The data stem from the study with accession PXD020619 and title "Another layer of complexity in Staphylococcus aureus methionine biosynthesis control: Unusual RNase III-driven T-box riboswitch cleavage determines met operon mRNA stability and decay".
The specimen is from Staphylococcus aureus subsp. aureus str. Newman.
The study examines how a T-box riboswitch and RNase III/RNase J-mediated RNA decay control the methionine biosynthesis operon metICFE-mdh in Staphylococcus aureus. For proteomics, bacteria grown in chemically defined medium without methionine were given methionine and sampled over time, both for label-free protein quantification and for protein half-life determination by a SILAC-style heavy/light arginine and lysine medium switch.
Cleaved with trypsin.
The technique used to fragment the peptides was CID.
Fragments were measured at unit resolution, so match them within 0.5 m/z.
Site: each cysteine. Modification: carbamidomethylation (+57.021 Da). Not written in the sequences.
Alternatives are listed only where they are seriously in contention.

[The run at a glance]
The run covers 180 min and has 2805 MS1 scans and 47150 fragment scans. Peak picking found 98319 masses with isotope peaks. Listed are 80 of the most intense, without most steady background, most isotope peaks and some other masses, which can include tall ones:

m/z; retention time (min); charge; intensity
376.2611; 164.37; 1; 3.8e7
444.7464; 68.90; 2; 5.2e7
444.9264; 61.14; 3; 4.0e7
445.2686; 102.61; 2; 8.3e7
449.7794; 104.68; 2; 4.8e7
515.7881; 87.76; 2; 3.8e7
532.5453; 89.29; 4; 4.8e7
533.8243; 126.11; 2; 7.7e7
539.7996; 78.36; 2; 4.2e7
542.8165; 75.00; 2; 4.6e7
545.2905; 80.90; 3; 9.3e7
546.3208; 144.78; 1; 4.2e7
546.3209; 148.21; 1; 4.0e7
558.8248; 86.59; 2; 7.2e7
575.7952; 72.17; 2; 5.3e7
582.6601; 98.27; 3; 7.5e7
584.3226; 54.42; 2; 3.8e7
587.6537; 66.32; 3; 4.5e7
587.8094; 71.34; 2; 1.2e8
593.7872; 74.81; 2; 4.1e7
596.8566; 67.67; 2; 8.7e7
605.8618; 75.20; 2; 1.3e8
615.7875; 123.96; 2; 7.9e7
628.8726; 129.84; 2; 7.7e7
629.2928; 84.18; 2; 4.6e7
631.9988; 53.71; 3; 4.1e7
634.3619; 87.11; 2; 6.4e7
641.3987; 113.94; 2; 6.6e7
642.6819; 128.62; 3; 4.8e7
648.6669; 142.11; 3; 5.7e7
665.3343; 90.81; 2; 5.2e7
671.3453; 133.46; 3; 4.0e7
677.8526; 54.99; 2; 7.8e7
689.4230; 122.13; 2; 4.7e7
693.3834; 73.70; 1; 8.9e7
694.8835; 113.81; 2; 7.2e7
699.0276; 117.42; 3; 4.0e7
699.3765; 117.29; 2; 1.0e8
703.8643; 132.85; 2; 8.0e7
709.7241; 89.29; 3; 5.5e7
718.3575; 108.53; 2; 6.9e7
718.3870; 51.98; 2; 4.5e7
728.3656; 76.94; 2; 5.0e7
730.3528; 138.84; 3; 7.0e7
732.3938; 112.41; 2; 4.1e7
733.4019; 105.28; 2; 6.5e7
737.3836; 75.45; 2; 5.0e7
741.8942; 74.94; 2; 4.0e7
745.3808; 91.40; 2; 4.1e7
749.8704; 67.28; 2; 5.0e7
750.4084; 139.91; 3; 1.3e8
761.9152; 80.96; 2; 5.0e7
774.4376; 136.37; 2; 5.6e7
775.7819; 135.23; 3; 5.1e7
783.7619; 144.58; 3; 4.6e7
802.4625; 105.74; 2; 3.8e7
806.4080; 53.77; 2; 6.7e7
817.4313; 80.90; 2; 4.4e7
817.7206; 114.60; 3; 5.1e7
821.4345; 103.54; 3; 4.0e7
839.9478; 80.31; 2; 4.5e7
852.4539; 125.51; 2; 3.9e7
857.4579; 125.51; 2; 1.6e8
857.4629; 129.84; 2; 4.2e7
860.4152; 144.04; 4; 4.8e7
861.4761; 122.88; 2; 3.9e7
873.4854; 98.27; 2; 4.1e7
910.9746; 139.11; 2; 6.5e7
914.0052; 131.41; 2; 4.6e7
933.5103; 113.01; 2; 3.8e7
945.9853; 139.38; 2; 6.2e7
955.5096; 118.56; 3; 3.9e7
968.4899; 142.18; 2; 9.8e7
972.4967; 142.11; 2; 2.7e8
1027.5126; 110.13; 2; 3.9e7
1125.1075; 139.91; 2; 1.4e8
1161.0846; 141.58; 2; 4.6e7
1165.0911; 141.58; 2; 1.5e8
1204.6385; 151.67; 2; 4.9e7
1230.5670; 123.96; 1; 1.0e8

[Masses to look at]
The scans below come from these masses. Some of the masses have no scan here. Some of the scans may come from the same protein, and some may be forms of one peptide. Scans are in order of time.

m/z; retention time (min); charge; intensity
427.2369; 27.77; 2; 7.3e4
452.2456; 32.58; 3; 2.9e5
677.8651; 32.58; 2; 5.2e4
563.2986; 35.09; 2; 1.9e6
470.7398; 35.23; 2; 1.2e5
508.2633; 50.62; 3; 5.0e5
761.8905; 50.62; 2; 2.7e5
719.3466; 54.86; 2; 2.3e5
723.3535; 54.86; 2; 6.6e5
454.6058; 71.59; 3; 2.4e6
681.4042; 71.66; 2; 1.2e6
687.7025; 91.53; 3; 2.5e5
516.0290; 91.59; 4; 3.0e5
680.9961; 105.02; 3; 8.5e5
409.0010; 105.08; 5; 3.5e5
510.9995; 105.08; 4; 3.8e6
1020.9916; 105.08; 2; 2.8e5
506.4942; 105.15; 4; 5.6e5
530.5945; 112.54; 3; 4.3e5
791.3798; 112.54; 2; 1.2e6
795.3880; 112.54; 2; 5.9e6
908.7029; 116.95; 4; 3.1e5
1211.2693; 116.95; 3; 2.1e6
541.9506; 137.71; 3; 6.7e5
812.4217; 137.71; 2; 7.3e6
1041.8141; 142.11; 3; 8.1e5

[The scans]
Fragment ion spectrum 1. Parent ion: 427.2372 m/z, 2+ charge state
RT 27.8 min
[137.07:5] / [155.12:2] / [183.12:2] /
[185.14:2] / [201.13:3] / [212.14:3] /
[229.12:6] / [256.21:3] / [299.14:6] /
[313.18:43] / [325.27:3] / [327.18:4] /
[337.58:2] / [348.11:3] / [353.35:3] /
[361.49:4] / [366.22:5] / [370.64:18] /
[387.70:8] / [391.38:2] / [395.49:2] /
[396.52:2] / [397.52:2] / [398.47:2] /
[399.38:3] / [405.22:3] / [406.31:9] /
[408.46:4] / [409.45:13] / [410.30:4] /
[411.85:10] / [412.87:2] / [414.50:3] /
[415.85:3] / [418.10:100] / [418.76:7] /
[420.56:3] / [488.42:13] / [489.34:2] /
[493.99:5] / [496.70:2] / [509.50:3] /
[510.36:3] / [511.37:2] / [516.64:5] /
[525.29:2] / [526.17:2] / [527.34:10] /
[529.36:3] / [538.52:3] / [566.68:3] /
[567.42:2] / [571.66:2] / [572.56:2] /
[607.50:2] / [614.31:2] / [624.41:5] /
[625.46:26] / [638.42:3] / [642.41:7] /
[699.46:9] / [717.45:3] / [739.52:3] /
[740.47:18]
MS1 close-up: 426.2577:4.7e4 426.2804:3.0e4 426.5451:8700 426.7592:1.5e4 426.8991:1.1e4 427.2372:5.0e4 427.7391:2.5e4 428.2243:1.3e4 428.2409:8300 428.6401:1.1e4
Proposed sequence: IDHYLGK(+8) (confident)
Ion assignments: 155.12 y1; 201.13 a2; 229.12 b2; 313.18 y5++; 325.27 y3; 366.22 b3; 370.64 y6++; 418.10 precursor-H2O++; 488.42 y4; 489.34 y4 M+1; 529.36 b4; 624.41 b5-H2O; 625.46 y5; 642.41 b5; 699.46 b6; 740.47 y6

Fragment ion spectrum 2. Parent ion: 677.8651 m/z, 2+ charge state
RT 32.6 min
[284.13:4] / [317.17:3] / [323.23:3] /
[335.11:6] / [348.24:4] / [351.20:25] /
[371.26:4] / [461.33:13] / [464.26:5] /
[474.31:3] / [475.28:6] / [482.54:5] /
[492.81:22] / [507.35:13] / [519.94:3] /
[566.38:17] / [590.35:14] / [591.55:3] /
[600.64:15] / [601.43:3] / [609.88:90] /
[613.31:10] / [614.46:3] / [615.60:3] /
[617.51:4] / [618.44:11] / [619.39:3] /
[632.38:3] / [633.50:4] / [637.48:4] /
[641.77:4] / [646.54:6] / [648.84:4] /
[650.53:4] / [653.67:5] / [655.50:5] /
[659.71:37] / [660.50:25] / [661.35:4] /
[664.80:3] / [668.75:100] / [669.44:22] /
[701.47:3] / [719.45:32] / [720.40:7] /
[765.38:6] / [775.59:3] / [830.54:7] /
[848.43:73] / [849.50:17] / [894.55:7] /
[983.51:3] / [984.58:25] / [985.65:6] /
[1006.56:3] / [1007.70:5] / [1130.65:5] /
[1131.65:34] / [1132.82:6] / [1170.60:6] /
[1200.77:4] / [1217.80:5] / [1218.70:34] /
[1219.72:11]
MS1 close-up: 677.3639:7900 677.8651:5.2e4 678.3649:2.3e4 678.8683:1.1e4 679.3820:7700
Proposed sequence: K(+8)SFK(+8)EEEIYR(+10) (confident)
Ion assignments: 348.24 y2; 351.20 y5-H2O++; 371.26 b3; 461.33 y3; 492.81 y7++; 507.35 b4; 566.38 y8++; 590.35 y4; 609.88 y9++; 618.44 b5-H2O; 668.75 precursor-H2O++; 701.47 y5-H2O; 719.45 y5; 720.40 y5 M+1; 765.38 b6; 830.54 y6-H2O; 848.43 y6; 849.50 y6 M+1; 894.55 b7; 984.58 y7; 985.65 y7 M+1; 1007.70 b8; 1131.65 y8; 1132.82 y8 M+1; 1170.60 b9; 1218.70 y9; 1219.72 y9 M+1

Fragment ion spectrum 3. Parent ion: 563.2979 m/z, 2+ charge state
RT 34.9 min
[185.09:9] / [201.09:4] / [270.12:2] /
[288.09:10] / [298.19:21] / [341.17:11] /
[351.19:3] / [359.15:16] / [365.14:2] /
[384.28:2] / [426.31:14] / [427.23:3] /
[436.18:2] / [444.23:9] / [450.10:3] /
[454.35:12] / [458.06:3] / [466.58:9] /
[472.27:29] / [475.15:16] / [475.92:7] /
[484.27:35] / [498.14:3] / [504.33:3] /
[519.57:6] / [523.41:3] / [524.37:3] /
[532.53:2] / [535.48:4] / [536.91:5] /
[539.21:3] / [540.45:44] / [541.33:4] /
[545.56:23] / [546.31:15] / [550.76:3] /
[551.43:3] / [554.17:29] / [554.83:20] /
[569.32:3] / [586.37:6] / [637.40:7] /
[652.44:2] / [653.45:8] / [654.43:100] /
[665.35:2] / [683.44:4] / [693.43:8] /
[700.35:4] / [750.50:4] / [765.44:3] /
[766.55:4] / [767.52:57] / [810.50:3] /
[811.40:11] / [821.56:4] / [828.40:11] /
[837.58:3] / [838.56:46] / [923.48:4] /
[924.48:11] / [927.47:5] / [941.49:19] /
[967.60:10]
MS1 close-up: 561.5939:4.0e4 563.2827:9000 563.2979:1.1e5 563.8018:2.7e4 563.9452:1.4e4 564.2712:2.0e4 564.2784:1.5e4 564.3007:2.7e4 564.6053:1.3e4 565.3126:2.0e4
Proposed sequence: SAEALNNQIR(+10) (confident)
Ion assignments: 185.09 y1; 270.12 b3-H2O; 288.09 b3; 298.19 y2; 341.17 b4-H2O; 359.15 b4; 384.28 y6++; 426.31 y3; 427.23 y3 M+1; 444.23 a5; 454.35 b5-H2O; 472.27 b5; 484.27 y8++; 523.41 y4-NH3; 540.45 y4; 541.33 y4 M+1; 554.17 precursor-H2O++; 569.32 b6-NH3; 586.37 b6; 637.40 y5-NH3; 654.43 y5; 700.35 b7; 750.50 y6-NH3; 767.52 y6; 810.50 b8-H2O; 811.40 b8-NH3; 821.56 y7-NH3; 828.40 b8; 838.56 y7; 923.48 b9-H2O; 924.48 b9-NH3; 941.49 b9; 967.60 y8

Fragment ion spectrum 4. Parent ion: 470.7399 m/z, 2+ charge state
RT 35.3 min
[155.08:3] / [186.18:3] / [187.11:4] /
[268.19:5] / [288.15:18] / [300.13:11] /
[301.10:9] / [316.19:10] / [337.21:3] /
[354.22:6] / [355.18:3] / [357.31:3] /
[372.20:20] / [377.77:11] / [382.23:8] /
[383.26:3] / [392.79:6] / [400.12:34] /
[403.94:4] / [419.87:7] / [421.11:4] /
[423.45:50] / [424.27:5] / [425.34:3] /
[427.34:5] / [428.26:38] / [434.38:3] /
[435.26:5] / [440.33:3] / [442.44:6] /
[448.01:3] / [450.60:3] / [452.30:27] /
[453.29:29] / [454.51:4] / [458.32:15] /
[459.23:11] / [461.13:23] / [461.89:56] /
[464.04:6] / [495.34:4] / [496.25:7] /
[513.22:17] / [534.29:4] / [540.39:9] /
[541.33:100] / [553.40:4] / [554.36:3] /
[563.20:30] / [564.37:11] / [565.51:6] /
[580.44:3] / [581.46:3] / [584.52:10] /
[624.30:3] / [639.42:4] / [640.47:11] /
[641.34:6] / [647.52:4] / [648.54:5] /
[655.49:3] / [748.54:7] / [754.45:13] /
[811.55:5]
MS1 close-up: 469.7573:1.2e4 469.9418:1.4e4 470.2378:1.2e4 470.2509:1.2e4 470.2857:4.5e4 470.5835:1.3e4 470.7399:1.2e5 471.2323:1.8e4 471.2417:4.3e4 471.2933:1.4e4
Proposed sequence: ADNVLQDR(+10) (confident)
Ion assignments: 187.11 b2; 300.13 y2; 301.10 b3; 372.20 a4; 377.77 y6++; 382.23 b4-H2O; 400.12 b4; 428.26 y3; 435.26 y7++; 461.89 precursor-H2O++; 495.34 b5-H2O; 496.25 b5-NH3; 513.22 b5; 541.33 y4; 624.30 b6-NH3; 640.47 y5; 641.34 b6; 754.45 y6

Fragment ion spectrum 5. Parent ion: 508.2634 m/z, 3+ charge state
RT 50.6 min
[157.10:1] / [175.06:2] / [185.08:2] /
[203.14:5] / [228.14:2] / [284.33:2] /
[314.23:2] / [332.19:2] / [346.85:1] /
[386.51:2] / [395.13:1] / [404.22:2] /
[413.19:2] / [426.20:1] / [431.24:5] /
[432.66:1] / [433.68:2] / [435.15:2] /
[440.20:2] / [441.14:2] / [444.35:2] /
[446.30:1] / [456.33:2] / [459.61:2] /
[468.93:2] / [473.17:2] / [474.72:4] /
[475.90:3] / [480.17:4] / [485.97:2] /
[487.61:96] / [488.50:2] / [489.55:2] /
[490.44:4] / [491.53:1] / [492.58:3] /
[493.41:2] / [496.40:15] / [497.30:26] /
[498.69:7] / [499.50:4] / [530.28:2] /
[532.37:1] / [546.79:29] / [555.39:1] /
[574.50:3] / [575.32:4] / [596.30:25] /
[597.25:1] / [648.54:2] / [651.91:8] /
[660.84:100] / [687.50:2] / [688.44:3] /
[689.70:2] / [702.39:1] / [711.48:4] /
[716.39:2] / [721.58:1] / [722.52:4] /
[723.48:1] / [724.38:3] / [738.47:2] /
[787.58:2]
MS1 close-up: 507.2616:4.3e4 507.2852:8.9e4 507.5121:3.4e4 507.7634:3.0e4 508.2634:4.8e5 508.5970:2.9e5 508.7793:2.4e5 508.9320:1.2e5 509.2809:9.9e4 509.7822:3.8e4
Proposed sequence: TTEVVGEDHVTGIR(+10) (confident)
Ion assignments: 203.14 b2; 314.23 b3-H2O; 404.22 y7++; 413.19 b4-H2O; 431.24 b4; 456.33 y4; 497.30 y9++; 530.28 b5; 546.79 y10++; 596.30 y11++; 651.91 y12-H2O++; 660.84 y12++; 711.48 y13++

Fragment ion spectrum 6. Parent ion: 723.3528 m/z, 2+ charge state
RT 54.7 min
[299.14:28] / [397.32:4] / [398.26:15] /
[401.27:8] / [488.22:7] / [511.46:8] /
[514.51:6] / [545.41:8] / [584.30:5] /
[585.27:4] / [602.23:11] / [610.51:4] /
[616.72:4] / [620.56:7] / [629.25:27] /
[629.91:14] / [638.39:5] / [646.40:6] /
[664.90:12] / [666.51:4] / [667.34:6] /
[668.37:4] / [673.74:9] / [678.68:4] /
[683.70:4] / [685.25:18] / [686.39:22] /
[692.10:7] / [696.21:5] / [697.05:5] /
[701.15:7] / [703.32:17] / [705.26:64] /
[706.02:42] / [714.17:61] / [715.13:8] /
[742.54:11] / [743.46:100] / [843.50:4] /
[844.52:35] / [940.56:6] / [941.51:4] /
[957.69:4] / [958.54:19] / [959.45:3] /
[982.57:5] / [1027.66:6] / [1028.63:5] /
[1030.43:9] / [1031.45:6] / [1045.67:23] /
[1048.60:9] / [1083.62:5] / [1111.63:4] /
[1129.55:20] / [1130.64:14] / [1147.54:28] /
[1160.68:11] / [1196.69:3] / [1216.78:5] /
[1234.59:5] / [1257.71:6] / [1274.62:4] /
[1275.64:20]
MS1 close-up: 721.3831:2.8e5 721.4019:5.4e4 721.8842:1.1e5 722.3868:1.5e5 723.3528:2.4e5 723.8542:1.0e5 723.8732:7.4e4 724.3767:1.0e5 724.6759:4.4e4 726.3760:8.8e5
Proposed sequence: VADDSNTPTFVSGK(+8) (confident)
Ion assignments: 299.14 y3; 398.26 y4; 401.27 b4; 488.22 b5; 545.41 y5; 584.30 b6-H2O; 602.23 b6; 638.39 y12++; 646.40 y6; 664.90 y13-H2O++; 673.74 y13++; 685.25 b7-H2O; 686.39 b7-NH3; 703.32 b7; 714.17 precursor-H2O++; 743.46 y7; 844.52 y8; 940.56 y9-H2O; 958.54 y9; 959.45 y9 M+1; 1027.66 y10-H2O; 1030.43 b10-H2O; 1045.67 y10; 1048.60 b10; 1129.55 b11-H2O; 1130.64 b11-H2O M+1; 1147.54 b11; 1160.68 y11; 1234.59 b12; 1257.71 y12-H2O; 1274.62 b13-NH3; 1275.64 y12

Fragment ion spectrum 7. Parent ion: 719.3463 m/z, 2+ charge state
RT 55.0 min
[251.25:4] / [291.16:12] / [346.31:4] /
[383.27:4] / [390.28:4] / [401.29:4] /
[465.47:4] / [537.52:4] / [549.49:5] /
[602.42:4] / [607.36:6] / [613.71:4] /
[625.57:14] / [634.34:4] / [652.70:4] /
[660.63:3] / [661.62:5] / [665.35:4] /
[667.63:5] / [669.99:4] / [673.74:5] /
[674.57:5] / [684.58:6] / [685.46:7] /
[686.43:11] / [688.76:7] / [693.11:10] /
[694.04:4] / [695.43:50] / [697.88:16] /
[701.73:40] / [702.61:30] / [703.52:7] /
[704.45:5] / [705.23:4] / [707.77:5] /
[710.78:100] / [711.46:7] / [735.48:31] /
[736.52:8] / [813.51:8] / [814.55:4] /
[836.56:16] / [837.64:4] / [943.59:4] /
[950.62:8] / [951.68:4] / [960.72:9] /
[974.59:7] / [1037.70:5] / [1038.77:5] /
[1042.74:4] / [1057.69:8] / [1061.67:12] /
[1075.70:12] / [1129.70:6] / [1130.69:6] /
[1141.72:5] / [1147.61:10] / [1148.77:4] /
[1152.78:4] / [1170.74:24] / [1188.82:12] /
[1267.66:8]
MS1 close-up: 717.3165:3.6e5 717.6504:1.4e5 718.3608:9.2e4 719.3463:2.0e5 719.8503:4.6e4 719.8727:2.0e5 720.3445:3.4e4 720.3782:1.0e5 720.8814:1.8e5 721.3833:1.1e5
Relative to scan 6, this peptide measures about 8.01 Da lighter. Shared peaks include that scan's b4, b6 and b11. Moved by the same mass: scan 6's y3 to 291.16, y4 to 390.28, y5 to 537.52, y7 to 735.48, y8 to 836.56.
Proposed sequence: VADDSNTPTFVSGK (confident)
Ion assignments: 291.16 y3; 383.27 b4-H2O; 390.28 y4; 401.29 b4; 537.52 y5; 602.42 b6; 625.57 y12-H2O++; 634.34 y12++; 669.99 y13++; 685.46 b7-H2O; 686.43 b7-NH3; 710.78 precursor-H2O++; 735.48 y7; 736.52 y7 M+1; 836.56 y8; 837.64 y8 M+1; 950.62 y9; 951.68 y9 M+1; 1037.70 y10; 1129.70 b11-H2O; 1147.61 b11; 1148.77 b11 M+1; 1267.66 y12

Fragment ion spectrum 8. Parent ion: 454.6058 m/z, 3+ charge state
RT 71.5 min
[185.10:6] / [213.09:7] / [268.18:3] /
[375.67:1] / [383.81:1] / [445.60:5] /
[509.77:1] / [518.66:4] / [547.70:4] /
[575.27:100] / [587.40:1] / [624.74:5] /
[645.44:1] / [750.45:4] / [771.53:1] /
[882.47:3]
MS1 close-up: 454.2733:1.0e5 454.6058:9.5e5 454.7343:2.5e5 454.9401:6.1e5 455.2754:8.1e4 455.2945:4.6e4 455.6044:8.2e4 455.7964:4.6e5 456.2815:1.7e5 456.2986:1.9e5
Proposed sequence: LVIEK(+8)PFGSDLK(+8) (probable)
Ion assignments: 185.10 a2; 213.09 b2; 268.18 y2; 518.66 y9++; 547.70 b10++; 575.27 y10++; 624.74 y11++; 771.53 y7

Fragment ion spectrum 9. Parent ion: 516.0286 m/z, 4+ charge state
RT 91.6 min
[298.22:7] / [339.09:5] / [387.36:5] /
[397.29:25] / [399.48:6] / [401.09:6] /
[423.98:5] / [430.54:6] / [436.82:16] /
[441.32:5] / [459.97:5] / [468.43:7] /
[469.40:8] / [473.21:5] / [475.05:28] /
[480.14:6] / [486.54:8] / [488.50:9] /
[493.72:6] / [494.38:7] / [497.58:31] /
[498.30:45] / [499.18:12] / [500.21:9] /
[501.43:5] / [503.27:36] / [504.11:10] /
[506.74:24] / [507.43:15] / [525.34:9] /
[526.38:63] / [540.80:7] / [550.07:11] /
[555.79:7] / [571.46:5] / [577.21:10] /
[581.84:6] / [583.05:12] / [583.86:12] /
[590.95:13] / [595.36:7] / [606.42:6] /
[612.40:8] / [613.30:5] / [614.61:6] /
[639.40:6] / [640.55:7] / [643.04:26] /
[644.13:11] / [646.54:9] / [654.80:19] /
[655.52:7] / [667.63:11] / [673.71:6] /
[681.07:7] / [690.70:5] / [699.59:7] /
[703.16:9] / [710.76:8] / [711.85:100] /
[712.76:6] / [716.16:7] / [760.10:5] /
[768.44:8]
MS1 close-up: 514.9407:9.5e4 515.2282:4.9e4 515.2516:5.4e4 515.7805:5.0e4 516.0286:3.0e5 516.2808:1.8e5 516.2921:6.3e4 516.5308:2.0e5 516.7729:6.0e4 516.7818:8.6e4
Proposed sequence: IDHYLGK(+8)DMVQNIEVLR(+10) (confident)
Ion assignments: 298.22 y2; 397.29 y3; 526.38 y4; 590.95 b10++; 639.40 y5; 654.80 b11++; 710.76 y12++; 711.85 b12++; 768.44 b13++

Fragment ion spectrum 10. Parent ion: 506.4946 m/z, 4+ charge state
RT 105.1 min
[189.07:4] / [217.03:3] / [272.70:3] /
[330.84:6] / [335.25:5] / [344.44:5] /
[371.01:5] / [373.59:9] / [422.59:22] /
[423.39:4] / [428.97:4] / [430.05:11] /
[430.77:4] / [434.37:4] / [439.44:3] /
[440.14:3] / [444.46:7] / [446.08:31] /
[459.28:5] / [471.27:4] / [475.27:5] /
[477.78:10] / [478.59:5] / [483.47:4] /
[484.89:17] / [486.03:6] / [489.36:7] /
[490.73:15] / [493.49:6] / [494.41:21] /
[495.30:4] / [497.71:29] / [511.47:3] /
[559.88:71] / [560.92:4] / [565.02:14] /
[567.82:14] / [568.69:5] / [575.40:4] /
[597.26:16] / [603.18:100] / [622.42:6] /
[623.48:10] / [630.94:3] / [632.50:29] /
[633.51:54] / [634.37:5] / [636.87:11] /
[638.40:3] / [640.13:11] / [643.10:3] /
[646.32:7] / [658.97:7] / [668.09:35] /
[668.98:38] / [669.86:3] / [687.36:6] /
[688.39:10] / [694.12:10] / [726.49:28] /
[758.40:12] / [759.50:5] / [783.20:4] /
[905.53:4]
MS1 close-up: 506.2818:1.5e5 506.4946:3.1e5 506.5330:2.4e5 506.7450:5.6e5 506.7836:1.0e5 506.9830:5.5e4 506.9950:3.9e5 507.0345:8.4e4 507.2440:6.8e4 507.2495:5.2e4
Proposed sequence: DTNKIDAFMEHVFYHR (confident)
Ion assignments: 189.07 a2; 217.03 b2; 373.59 y8+++; 422.59 y9+++; 430.05 y6++; 459.28 b4; 475.27 y3; 484.89 y11+++; 494.41 y7++; 559.88 y8++; 565.02 y13+++; 603.18 y14+++; 622.42 y4; 633.51 y9++; 636.87 y15+++; 668.98 y10++; 687.36 b6; 726.49 y11++; 758.40 b7; 759.50 b7 M+1; 905.53 b8

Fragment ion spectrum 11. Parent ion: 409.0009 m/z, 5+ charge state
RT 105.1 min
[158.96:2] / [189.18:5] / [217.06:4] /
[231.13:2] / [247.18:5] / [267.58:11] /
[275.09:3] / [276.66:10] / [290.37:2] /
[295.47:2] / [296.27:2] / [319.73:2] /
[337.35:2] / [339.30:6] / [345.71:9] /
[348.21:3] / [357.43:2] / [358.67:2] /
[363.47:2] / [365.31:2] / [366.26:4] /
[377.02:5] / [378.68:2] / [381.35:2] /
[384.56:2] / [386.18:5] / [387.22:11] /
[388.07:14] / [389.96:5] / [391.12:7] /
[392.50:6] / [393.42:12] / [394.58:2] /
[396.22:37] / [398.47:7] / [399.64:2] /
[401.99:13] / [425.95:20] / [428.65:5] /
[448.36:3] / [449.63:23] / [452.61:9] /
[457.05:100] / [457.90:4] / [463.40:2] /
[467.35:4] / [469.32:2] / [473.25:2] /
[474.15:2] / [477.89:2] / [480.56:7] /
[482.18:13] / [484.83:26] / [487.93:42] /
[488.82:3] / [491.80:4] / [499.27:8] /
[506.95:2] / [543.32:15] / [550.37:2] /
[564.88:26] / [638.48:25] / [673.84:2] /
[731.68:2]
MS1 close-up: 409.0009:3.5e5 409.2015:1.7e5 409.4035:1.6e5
Proposed sequence: DTNK(+8)IDAFMEHVFYHR(+10) (confident)
Ion assignments: 189.18 a2; 217.06 b2; 425.95 y9+++ or y6-H2O++; 449.63 y10+++; 457.05 b8++; 487.93 y11+++; 499.27 y7++; 564.88 y8++; 638.48 y9++; 673.84 y10++

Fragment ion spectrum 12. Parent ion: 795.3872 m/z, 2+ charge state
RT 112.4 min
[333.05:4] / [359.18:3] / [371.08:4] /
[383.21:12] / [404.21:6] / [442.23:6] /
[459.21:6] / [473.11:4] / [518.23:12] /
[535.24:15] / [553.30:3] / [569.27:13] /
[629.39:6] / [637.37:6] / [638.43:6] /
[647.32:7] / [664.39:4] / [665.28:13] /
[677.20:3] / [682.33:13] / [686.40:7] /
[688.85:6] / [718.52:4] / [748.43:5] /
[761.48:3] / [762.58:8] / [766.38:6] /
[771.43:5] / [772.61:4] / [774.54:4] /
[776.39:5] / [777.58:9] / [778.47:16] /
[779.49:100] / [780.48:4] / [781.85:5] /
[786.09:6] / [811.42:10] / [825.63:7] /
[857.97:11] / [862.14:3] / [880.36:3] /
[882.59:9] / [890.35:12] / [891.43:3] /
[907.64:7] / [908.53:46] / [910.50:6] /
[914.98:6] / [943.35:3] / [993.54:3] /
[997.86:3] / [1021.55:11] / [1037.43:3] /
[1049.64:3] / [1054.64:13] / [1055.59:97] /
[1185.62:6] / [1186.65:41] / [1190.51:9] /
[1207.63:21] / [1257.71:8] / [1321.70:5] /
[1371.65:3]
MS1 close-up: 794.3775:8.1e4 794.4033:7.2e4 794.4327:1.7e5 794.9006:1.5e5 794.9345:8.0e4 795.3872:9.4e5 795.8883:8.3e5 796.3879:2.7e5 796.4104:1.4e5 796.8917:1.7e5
Proposed sequence: FANAMFEPLWNNK(+8) (confident)
Ion assignments: 383.21 y3; 404.21 b4; 518.23 b5-NH3; 535.24 b5; 569.27 y4; 629.39 y10++; 665.28 b6-NH3; 682.33 b6; 686.40 y11++; 761.48 y6-H2O; 779.49 y6; 780.48 y6 M+1; 811.42 b7; 890.35 b8-H2O; 908.53 y7; 993.54 a9; 1021.55 b9; 1055.59 y8; 1186.65 y9; 1190.51 b10-NH3; 1207.63 b10; 1257.71 y10; 1321.70 b11; 1371.65 y11

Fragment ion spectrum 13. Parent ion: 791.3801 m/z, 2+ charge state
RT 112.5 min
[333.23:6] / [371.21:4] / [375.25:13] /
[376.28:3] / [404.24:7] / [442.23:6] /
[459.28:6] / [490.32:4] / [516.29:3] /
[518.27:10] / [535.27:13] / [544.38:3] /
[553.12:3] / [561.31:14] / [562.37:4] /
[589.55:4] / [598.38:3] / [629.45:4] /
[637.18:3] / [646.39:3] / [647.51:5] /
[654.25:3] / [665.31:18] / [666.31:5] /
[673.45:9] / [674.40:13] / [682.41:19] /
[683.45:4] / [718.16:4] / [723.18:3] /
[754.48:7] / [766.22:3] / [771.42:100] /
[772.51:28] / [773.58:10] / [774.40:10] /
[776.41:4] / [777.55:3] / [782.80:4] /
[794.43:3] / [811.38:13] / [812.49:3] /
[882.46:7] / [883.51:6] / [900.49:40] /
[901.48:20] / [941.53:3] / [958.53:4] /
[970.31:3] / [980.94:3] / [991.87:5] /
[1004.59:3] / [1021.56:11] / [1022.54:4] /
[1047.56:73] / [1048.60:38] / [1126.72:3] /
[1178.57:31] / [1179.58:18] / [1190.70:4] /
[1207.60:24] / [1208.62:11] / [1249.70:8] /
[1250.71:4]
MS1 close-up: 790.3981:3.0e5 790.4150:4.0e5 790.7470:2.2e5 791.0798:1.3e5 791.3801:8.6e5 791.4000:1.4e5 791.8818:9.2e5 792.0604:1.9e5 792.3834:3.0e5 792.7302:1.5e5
Against scan 12, this peptide measures about 8.01 Da lighter. Shared peaks include scan 12's b4, b5, b7, b9 and b10. Shifted by that mass: scan 12's y3 to 375.25, y4 to 561.31, y6 to 771.42, y7 to 900.49, y8 to 1047.56.
Proposed sequence: FANAMFEPLWNNK (confident)
Ion assignments: 333.23 b3; 375.25 y3; 404.24 b4; 518.27 b5-NH3; 535.27 b5; 544.38 y4-NH3; 561.31 y4; 562.37 y4 M+1; 665.31 b6-NH3; 666.31 b6-NH3 M+1; 673.45 y11-H2O++; 674.40 y5; 682.41 b6 or y11++; 754.48 y6-NH3; 771.42 y6; 772.51 y6 M+1; 794.43 b7-NH3; 811.38 b7; 812.49 b7 M+1; 882.46 y7-H2O; 900.49 y7; 901.48 y7 M+1; 1004.59 b9-NH3; 1021.56 b9; 1022.54 b9 M+1; 1047.56 y8; 1048.60 y8 M+1; 1178.57 y9; 1179.58 y9 M+1; 1207.60 b10; 1208.62 b10 M+1; 1249.70 y10; 1250.71 y10 M+1

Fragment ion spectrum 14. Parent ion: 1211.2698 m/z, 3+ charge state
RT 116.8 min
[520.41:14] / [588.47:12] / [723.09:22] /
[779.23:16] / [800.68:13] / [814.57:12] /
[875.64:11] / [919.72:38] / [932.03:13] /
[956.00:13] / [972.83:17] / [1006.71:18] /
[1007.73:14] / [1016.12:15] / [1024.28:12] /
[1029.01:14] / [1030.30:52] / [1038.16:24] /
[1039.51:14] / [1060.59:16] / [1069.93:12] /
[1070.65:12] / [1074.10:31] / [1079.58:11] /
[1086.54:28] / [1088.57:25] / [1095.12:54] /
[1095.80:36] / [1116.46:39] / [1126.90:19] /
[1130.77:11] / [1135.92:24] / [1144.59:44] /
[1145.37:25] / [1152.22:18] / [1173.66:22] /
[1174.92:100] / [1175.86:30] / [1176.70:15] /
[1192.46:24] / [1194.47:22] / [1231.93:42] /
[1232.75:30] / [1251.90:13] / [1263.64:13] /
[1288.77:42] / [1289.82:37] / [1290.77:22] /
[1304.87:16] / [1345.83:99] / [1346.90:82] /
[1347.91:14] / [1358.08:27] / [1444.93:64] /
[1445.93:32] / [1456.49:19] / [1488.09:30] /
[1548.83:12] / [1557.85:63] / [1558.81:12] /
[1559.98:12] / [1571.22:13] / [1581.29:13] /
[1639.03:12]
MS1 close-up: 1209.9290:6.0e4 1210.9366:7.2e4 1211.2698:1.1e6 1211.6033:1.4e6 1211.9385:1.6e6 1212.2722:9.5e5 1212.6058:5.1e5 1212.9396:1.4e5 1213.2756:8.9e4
Proposed sequence: LGSTADASEFENK(+8)EPYDVLIVGGGPASGSAAIYTAR(+10) (probable)
Ion assignments: 520.41 y4; 723.09 y16++; 814.57 b9-H2O; 919.72 y9; 932.03 b17++; 972.83 b18-H2O++; 1006.71 y10; 1007.73 y10 M+1; 1030.30 y30+++; 1038.16 b19++; 1174.92 y12; 1175.86 y12 M+1; 1192.46 b23-H2O++; 1231.93 y13; 1232.75 y13 M+1; 1288.77 y14; 1289.82 y14 M+1; 1304.87 b26-H2O++; 1345.83 y15; 1346.90 y15 M+1; 1444.93 y16; 1445.93 y16 M+1; 1557.85 y17; 1558.81 y17 M+1

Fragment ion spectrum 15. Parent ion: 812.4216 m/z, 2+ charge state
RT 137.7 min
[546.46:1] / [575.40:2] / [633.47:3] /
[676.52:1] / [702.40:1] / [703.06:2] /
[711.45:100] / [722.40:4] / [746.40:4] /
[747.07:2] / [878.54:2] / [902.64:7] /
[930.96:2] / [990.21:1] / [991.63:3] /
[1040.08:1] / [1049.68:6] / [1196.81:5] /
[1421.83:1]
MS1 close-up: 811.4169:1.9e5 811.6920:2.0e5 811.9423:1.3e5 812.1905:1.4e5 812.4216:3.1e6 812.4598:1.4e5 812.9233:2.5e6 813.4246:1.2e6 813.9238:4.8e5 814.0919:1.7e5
Proposed sequence: MAPQFFGVISDYLK(+8) (confident)
Ion assignments: 546.46 y4; 575.40 b5; 633.47 y5; 711.45 y12++; 722.40 b6; 746.40 y6; 878.54 b8; 902.64 y8; 991.63 b9; 1049.68 y9; 1196.81 y10; 1421.83 y12

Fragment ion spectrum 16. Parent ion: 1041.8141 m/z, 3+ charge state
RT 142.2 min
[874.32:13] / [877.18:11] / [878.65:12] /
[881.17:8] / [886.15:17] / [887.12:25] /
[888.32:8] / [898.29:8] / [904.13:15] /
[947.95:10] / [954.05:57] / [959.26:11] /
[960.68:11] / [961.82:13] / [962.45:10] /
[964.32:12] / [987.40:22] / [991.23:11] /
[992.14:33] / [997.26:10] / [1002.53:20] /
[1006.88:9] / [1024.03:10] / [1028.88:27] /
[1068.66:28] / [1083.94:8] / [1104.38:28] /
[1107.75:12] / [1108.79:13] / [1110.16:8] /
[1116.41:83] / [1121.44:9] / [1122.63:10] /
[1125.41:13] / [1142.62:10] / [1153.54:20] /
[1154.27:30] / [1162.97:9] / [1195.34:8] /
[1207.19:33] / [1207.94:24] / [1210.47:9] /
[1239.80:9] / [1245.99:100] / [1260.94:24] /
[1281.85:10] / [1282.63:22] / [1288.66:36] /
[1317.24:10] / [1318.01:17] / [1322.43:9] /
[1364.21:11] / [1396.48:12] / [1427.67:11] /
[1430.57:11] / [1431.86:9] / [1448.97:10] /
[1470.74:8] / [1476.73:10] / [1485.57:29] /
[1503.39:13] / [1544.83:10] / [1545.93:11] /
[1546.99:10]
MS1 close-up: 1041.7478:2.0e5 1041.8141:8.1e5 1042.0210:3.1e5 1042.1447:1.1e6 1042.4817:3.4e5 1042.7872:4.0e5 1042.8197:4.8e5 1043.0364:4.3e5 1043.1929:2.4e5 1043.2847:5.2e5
Proposed sequence: HDVSNEESYQELLDFSNELDSQFELK(+8) (possible)
Ion assignments: 874.32 y7; 898.29 b8; 987.40 y8; 1116.41 y9; 1125.41 b19++; 1364.21 b23++

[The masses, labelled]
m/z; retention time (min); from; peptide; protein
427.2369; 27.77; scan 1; IDHYLGK(+8); zwf
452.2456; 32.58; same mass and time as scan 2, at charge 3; K(+8)SFK(+8)EEEIYR(+10); zwf
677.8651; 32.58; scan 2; K(+8)SFK(+8)EEEIYR(+10); zwf
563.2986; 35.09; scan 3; SAEALNNQIR(+10); zwf
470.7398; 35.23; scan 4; ADNVLQDR(+10); ahpF
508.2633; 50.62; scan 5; TTEVVGEDHVTGIR(+10); ahpF
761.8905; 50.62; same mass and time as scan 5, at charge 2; TTEVVGEDHVTGIR(+10); ahpF
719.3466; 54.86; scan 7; VADDSNTPTFVSGK; zwf
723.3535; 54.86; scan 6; VADDSNTPTFVSGK(+8); zwf
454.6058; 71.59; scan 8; LVIEK(+8)PFGSDLK(+8); zwf
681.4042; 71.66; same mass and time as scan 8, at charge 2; LVIEK(+8)PFGSDLK(+8); zwf
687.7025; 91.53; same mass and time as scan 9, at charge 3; IDHYLGK(+8)DMVQNIEVLR(+10); zwf
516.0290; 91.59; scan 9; IDHYLGK(+8)DMVQNIEVLR(+10); zwf
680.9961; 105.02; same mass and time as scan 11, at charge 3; DTNK(+8)IDAFMEHVFYHR(+10); zwf
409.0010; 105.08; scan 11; DTNK(+8)IDAFMEHVFYHR(+10); zwf
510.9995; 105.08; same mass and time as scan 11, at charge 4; DTNK(+8)IDAFMEHVFYHR(+10); zwf
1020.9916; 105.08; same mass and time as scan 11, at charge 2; DTNK(+8)IDAFMEHVFYHR(+10); zwf
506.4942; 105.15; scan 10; DTNKIDAFMEHVFYHR; zwf
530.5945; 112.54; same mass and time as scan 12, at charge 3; FANAMFEPLWNNK(+8); zwf
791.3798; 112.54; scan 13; FANAMFEPLWNNK; zwf
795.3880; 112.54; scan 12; FANAMFEPLWNNK(+8); zwf
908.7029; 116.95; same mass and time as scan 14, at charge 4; LGSTADASEFENK(+8)EPYDVLIVGGGPASGSAAIYTAR(+10); ahpF
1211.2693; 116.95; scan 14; LGSTADASEFENK(+8)EPYDVLIVGGGPASGSAAIYTAR(+10); ahpF
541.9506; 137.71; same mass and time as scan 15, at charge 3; MAPQFFGVISDYLK(+8); zwf
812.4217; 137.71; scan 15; MAPQFFGVISDYLK(+8); zwf
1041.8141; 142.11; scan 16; HDVSNEESYQELLDFSNELDSQFELK(+8) (only a guess); zwf, if the peptide is right

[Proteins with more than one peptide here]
- Scans 1, 2, 3, 6, 7, 8, 9, 10, 11, 12, 13 and 15: 9 peptides of Glucose-6-phosphate 1-dehydrogenase (zwf, A0A0H3KGM7). These scans cover residues 72-87, 122-135, 148-209 and 312-325 of its 494 residues. Scan 16 may belong here too.
- Scans 4, 5 and 14: 3 peptides of Alkyl hydroperoxide reductase subunit F (ahpF, P66012). These scans cover residues 191-226, 382-389 and 404-417 of its 507 residues.